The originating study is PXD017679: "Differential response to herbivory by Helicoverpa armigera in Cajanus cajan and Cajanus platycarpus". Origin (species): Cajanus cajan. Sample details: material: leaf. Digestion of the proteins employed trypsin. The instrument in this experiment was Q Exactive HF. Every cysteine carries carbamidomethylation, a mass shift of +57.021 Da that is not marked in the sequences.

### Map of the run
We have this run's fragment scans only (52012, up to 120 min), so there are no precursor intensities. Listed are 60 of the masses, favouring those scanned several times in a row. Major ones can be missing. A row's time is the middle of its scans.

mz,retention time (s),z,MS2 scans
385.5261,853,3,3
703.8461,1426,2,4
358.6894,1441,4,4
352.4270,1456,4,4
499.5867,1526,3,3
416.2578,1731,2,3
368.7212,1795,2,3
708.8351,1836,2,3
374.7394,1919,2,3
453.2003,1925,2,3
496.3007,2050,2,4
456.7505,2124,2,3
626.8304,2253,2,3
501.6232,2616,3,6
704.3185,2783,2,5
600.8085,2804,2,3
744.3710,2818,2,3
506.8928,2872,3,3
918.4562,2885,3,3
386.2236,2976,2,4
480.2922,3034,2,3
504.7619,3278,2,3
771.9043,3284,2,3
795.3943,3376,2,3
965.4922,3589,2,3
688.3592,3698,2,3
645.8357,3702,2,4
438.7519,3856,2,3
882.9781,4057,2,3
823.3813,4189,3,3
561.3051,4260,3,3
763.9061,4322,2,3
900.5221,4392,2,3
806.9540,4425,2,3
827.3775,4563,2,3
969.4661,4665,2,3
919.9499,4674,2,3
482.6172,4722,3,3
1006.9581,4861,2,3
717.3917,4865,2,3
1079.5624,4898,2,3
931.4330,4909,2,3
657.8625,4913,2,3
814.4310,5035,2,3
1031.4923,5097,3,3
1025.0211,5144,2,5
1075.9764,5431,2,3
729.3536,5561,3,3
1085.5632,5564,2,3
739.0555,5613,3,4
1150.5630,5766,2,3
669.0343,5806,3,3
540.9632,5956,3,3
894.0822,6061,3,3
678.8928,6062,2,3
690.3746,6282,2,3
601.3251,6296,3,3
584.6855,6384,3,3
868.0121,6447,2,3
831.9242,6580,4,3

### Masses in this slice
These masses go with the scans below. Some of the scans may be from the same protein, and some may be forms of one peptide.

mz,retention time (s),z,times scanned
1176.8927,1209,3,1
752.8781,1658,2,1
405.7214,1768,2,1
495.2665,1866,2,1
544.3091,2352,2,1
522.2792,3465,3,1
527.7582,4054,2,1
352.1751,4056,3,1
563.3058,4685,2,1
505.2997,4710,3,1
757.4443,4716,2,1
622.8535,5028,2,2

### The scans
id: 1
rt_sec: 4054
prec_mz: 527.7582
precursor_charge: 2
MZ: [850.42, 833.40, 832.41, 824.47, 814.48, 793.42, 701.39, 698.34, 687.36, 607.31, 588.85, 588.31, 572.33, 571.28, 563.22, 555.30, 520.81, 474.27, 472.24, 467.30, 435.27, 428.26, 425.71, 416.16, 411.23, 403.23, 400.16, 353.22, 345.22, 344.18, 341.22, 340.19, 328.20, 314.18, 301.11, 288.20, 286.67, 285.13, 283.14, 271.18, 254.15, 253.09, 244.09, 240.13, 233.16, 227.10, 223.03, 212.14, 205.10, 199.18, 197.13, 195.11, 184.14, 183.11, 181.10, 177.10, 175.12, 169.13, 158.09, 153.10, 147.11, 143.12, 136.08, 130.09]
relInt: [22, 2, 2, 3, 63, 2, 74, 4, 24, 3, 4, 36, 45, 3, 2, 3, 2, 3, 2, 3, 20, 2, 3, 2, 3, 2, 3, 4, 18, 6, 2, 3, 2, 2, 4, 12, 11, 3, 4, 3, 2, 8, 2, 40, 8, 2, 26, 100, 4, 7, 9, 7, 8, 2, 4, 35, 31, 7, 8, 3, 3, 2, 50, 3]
Matched peaks:
mz,ion
175.12,y1
288.20,y2
435.27,y3
572.33,y4
286.67,y4 2+
687.36,y5
344.18,y5 2+
850.42,y6
425.71,y6 2+
205.10,b2
158.09,y1-NH3
271.18,y2-NH3
555.30,y4-NH3
832.41,y6-H2O
833.40,y6-NH3
177.10,a2
400.16,int DHF
416.16,int YDH
563.22,int FYDH
136.08,Y immonium
Candidate sequences:
1. GFYDHFLR, probability 0.99
Protein: Thioesterase domain-containing protein (KK1_021303, A0A151UCI7)

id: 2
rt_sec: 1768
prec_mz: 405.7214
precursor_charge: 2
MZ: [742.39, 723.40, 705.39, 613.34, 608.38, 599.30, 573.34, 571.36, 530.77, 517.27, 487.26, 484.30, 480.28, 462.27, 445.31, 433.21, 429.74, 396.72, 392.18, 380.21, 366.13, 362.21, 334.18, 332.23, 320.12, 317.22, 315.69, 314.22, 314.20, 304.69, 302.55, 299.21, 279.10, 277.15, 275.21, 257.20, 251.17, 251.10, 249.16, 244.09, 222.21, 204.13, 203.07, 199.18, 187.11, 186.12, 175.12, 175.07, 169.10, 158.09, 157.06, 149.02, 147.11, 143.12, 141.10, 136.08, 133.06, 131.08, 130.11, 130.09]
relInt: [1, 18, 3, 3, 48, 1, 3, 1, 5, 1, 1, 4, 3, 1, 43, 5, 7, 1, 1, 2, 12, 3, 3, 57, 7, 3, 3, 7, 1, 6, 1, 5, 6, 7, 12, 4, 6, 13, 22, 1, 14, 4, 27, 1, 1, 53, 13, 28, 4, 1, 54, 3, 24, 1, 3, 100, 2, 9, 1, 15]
Matched peaks:
mz,ion
147.11,y1
275.21,y2
332.23,y3
445.31,y4
608.38,y5
304.69,y5 2+
723.40,y6
362.21,y6 2+
203.07,b2
366.13,b3
130.09,y1-NH3
257.20,y2-H2O
314.22,y3-H2O
705.39,y6-H2O
175.07,a2
396.72,precursor-H2O 2+
186.12,int GK
249.16,int YI-CO
251.10,int DY-CO
277.15,int YI
279.10,int DY
299.21,int IGK
334.18,int YIG
392.18,int DYI
462.27,int YIGK
136.08,Y immonium
Candidate sequences:
1. SDYIGKK, probability 0.45
2. DSYIGKK, probability 0.30

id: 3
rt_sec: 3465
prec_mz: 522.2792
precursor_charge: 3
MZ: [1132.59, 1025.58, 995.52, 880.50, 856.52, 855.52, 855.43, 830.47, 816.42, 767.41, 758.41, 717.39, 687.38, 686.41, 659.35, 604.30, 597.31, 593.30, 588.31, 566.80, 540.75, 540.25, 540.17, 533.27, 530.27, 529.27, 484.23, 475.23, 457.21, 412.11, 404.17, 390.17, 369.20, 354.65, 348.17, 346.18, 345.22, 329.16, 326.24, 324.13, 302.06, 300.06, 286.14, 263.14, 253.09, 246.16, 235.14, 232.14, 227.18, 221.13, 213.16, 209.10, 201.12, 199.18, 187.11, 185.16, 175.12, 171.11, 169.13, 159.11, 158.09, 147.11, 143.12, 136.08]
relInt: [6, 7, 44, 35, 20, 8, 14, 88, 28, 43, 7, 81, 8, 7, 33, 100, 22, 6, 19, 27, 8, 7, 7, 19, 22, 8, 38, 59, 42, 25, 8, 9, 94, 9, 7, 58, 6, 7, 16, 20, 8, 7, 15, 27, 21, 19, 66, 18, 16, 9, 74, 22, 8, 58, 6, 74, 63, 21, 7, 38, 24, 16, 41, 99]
Matched peaks:
mz,ion
175.12,y1
232.14,y2
369.20,y3
484.23,y4
597.31,y5
767.41,y7
880.50,y8
995.52,y9
1132.59,y10
566.80,y10 2+
263.14,b2
855.43,b8
158.09,y1-NH3
235.14,a2
286.14,int DLG
324.13,int AHD
136.08,Y immonium
Candidate sequences:
1. VYVAHDLGLIDHGR, probability 0.99
Protein: Aspartyl-tRNA synthetase (KK1_016047, A0A151T3C0)

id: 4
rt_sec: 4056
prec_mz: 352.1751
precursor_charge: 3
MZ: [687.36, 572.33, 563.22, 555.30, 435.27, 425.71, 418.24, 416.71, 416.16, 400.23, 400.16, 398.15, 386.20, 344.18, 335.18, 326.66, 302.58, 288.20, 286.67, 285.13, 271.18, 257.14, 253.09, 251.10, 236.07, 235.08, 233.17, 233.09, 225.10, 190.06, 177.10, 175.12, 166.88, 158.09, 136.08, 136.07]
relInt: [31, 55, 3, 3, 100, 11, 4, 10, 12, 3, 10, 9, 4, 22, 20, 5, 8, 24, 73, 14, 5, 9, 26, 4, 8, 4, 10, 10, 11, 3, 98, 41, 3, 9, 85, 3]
Same neutral mass as scan 1, in a different charge state and at about the same time. The peaks in common include scan 1's y1, y2, y3, y4, y4 2+, y5, y5 2+ and y6 2+.
Matched peaks:
mz,ion
175.12,y1
288.20,y2
435.27,y3
572.33,y4
286.67,y4 2+
687.36,y5
344.18,y5 2+
425.71,y6 2+
158.09,y1-NH3
271.18,y2-NH3
418.24,y3-NH3
555.30,y4-NH3
335.18,y5-H2O 2+
416.71,y6-H2O 2+
177.10,a2
225.10,int DH-CO
253.09,int DH
257.14,int HF-CO
285.13,int HF
400.16,int DHF
416.16,int YDH
563.22,int FYDH
136.08,Y immonium
Candidate sequences:
1. GFYDHFLR, probability 0.99
Protein: Thioesterase domain-containing protein (KK1_021303, A0A151UCI7)

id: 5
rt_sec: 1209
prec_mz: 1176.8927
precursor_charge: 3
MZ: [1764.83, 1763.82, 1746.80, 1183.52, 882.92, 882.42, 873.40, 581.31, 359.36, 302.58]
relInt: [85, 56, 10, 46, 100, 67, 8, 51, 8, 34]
Matched peaks:
mz,ion
1764.83,b16
882.92,b16 2+
1746.80,b16-H2O
Candidate sequences:
1. M[Oxidation]ASNSQQFSARNDVIVLRGINDATTDSSSSANR, probability 0.35
Protein: Uncharacterized protein (KK1_048084, A0A151UDM1), if the peptide is right

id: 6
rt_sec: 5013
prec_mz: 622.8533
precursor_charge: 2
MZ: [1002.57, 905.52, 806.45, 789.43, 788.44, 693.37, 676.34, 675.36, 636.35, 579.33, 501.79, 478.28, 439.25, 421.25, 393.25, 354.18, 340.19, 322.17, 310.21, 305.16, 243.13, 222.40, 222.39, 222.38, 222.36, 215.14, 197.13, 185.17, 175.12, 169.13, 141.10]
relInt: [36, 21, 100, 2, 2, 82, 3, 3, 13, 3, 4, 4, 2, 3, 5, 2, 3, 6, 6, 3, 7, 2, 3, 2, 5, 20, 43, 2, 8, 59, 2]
Matched peaks:
mz,ion
175.12,y1
478.28,y4
579.33,y5
636.35,y6
693.37,y7
806.45,y8
905.52,y9
1002.57,y10
501.79,y10 2+
243.13,b2
340.19,b3
439.25,b4
305.16,y2-NH3
675.36,y7-H2O
676.34,y7-NH3
788.44,y8-H2O
789.43,y8-NH3
322.17,b3-H2O
421.25,b4-H2O
215.14,a2
169.13,int PV-CO
197.13,int PV
310.21,int LPV
Candidate sequences:
1. ELPVIGGTGVFR, probability 0.99
Protein: Dirigent protein (KK1_033174, A0A151RS29)

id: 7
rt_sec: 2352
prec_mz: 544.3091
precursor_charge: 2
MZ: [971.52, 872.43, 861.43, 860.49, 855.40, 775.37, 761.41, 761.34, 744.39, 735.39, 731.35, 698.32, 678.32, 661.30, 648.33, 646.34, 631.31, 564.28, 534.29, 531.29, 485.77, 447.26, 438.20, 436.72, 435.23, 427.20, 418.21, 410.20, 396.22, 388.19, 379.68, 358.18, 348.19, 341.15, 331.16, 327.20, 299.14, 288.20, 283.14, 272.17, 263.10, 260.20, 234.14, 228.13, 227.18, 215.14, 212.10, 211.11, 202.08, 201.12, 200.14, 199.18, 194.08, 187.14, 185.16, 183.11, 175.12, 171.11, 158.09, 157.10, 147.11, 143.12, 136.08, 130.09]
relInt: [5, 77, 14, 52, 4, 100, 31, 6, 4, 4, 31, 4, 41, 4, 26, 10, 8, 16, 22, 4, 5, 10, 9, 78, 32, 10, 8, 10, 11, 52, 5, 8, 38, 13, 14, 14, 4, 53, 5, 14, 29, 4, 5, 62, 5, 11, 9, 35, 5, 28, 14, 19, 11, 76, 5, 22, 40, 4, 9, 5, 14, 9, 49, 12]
Matched peaks:
mz,ion
147.11,y1
234.14,y2
348.19,y3
447.26,y4
534.29,y5
648.33,y6
761.41,y7
860.49,y8
228.13,b2
327.20,b3
130.09,y1-NH3
331.16,y3-NH3
631.31,y6-NH3
744.39,y7-NH3
971.52,y9-NH3
485.77,y9-H2O 2+
211.11,b2-NH3
200.14,a2
Candidate sequences:
1. VQVLNSVNSK, probability 0.99
Protein: Aspartyl-tRNA synthetase (KK1_016047, A0A151T3C0)

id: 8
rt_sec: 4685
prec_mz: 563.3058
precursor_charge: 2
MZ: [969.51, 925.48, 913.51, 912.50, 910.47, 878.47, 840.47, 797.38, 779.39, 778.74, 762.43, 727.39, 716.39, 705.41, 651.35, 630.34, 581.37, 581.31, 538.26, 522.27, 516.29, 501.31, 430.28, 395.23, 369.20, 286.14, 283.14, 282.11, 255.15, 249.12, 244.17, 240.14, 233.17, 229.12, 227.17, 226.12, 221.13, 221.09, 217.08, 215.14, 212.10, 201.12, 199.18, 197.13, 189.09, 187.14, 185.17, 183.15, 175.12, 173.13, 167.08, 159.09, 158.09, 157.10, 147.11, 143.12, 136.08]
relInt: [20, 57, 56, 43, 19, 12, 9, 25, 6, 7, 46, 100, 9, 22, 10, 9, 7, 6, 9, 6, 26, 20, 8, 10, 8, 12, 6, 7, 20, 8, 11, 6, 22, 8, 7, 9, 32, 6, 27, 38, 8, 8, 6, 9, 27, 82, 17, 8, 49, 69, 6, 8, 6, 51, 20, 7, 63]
Matched peaks:
mz,ion
175.12,y1
516.29,y4
630.34,y5
727.39,y6
840.47,y7
969.51,y8
157.10,b2
286.14,b3
158.09,y1-NH3
255.15,y2-NH3
Candidate sequences:
1. GVELPNPFPR, probability 0.95
Protein: Aspartyl-tRNA synthetase (KK1_016047, A0A151T3C0)

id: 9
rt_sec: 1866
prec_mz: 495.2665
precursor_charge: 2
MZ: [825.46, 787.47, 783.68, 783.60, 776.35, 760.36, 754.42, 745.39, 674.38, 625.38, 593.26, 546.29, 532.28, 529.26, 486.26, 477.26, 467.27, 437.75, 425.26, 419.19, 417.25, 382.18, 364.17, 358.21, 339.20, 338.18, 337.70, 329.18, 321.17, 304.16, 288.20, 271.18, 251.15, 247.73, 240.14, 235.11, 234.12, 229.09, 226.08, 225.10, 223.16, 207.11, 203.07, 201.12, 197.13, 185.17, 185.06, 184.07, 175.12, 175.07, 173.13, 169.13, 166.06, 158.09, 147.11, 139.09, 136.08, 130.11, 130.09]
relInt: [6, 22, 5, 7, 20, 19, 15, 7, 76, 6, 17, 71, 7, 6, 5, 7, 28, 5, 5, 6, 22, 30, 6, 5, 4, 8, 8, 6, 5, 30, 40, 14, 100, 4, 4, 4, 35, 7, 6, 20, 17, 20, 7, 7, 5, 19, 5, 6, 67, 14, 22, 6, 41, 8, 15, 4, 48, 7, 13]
Matched peaks:
mz,ion
175.12,y1
288.20,y2
417.25,y3
546.29,y4
674.38,y5
337.70,y5 2+
787.47,y6
437.75,y7 2+
203.07,b2
158.09,y1-NH3
271.18,y2-NH3
529.26,y4-NH3
329.18,y5-NH3 2+
185.06,b2-H2O
175.07,a2
486.26,precursor-H2O 2+
Candidate sequences:
1. DSLKEEIR, probability 0.99
Protein: Aspartyl-tRNA synthetase (KK1_016047, A0A151T3C0)

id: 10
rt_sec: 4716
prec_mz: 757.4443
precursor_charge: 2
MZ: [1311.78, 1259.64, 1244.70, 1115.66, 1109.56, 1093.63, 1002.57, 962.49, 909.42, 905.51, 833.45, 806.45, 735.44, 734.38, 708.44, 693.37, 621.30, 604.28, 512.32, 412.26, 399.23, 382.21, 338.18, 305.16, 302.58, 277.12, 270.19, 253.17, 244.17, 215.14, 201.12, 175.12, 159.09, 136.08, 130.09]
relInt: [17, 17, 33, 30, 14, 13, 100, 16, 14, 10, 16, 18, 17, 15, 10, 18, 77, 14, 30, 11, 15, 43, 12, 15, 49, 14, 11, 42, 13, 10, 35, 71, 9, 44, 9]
Against scan 6, this peptide measures about 269.18 Da heavier. Recurring here: that scan's y1, y7, y8, y9 and y10. Shifted by that mass: scan 6's b2 to 512.32 (b4 here), b4 to 708.44 (b6 here).
Matched peaks:
mz,ion
175.12,y1
693.37,y7
806.45,y8
905.51,y9
1002.57,y10
1115.66,y11
1244.70,y12
270.19,b2
399.23,b3
512.32,b4
708.44,b6
1093.63,b11
305.16,y2-NH3
338.18,y7-H2O 2+
253.17,b2-NH3
382.21,b3-NH3
Candidate sequences:
1. VR[Methyl]ELPVIGGTGVFR, probability 0.90
Protein: Dirigent protein (KK1_033174, A0A151RS29)

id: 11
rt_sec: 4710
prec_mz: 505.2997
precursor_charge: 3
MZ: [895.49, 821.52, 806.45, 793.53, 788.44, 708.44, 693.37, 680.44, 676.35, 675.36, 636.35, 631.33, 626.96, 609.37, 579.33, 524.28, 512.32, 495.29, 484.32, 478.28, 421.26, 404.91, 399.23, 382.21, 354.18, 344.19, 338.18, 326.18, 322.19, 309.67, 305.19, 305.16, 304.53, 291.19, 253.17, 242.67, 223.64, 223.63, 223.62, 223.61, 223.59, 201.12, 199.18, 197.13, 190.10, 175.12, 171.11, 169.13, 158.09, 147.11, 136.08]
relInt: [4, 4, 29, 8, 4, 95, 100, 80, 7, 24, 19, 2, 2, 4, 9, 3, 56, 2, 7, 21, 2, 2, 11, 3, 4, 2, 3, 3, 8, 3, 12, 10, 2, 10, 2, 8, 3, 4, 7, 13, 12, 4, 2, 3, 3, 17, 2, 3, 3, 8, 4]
Same neutral mass as scan 10, at another charge and at about the same time. The peaks in common include that scan's b3, b4, b6, y1, y7 and y8.
Matched peaks:
mz,ion
175.12,y1
322.19,y2
421.26,y3
478.28,y4
579.33,y5
636.35,y6
693.37,y7
806.45,y8
399.23,b3
512.32,b4
609.37,b5
305.19,b5 2+
708.44,b6
821.52,b7
158.09,y1-NH3
305.16,y2-NH3
309.67,y6-H2O 2+
675.36,y7-H2O
338.18,y7-H2O 2+
788.44,y8-H2O
253.17,b2-NH3
382.21,b3-NH3
495.29,b4-NH3
484.32,a4
680.44,a6
793.53,a7
169.13,int PV-CO
171.11,int IG
197.13,int PV
Candidate sequences:
1. VR[Methyl]ELPVIGGTGVFR, probability 0.80
2. VRE[Methyl]LPVIGGTGVFR, probability 0.05
Protein: Dirigent protein (KK1_033174, A0A151RS29)

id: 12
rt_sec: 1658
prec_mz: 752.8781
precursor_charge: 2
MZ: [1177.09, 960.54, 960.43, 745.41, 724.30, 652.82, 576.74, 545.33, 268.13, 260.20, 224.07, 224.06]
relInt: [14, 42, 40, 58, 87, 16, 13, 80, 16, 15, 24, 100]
Matched peaks:
mz,ion
260.20,y2
545.33,y5
745.41,y7
960.54,y9
652.82,y12 2+
960.43,b9
Candidate sequences:
1. LSDNDSKAEPSTIK, probability 0.90
Protein: Ras-related protein ARA-3 (KK1_021784, A0A151TM69)

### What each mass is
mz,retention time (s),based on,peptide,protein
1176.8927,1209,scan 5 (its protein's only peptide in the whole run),M[Oxidation]ASNSQQFSARNDVIVLRGINDATTDSSSSANR (only a guess),"Uncharacterized protein (A0A151UDM1), if the peptide is right (rests on one peptide)"
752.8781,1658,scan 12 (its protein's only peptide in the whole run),LSDNDSKAEPSTIK,Ras-related protein ARA-3 (A0A151TM69) (rests on one peptide)
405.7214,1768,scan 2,SDYIGKK (only a guess),-
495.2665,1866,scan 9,DSLKEEIR,Aspartyl-tRNA synthetase (A0A151T3C0)
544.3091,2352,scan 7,VQVLNSVNSK,Aspartyl-tRNA synthetase (A0A151T3C0)
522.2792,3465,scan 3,VYVAHDLGLIDHGR,Aspartyl-tRNA synthetase (A0A151T3C0)
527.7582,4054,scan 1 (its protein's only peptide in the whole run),GFYDHFLR,Thioesterase domain-containing protein (A0A151UCI7) (rests on one peptide)
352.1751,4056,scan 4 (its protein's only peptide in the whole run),GFYDHFLR,Thioesterase domain-containing protein (A0A151UCI7) (rests on one peptide)
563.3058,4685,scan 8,GVELPNPFPR,Aspartyl-tRNA synthetase (A0A151T3C0)
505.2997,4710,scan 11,VR[Methyl]ELPVIGGTGVFR (site uncertain),Dirigent protein (A0A151RS29)
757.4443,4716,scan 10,VR[Methyl]ELPVIGGTGVFR,Dirigent protein (A0A151RS29)
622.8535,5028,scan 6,ELPVIGGTGVFR,Dirigent protein (A0A151RS29)

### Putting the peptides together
- Scans 3, 7, 8 and 9: 4 peptides of Aspartyl-tRNA synthetase (KK1_016047, A0A151T3C0). These scans cover residues 173-182, 195-202, 343-352 and 494-507 of its 663 residues.
- Scans 6, 10 and 11: 2 peptides of Dirigent protein (KK1_033174, A0A151RS29). These scans cover residues 146-159 of its 189 residues.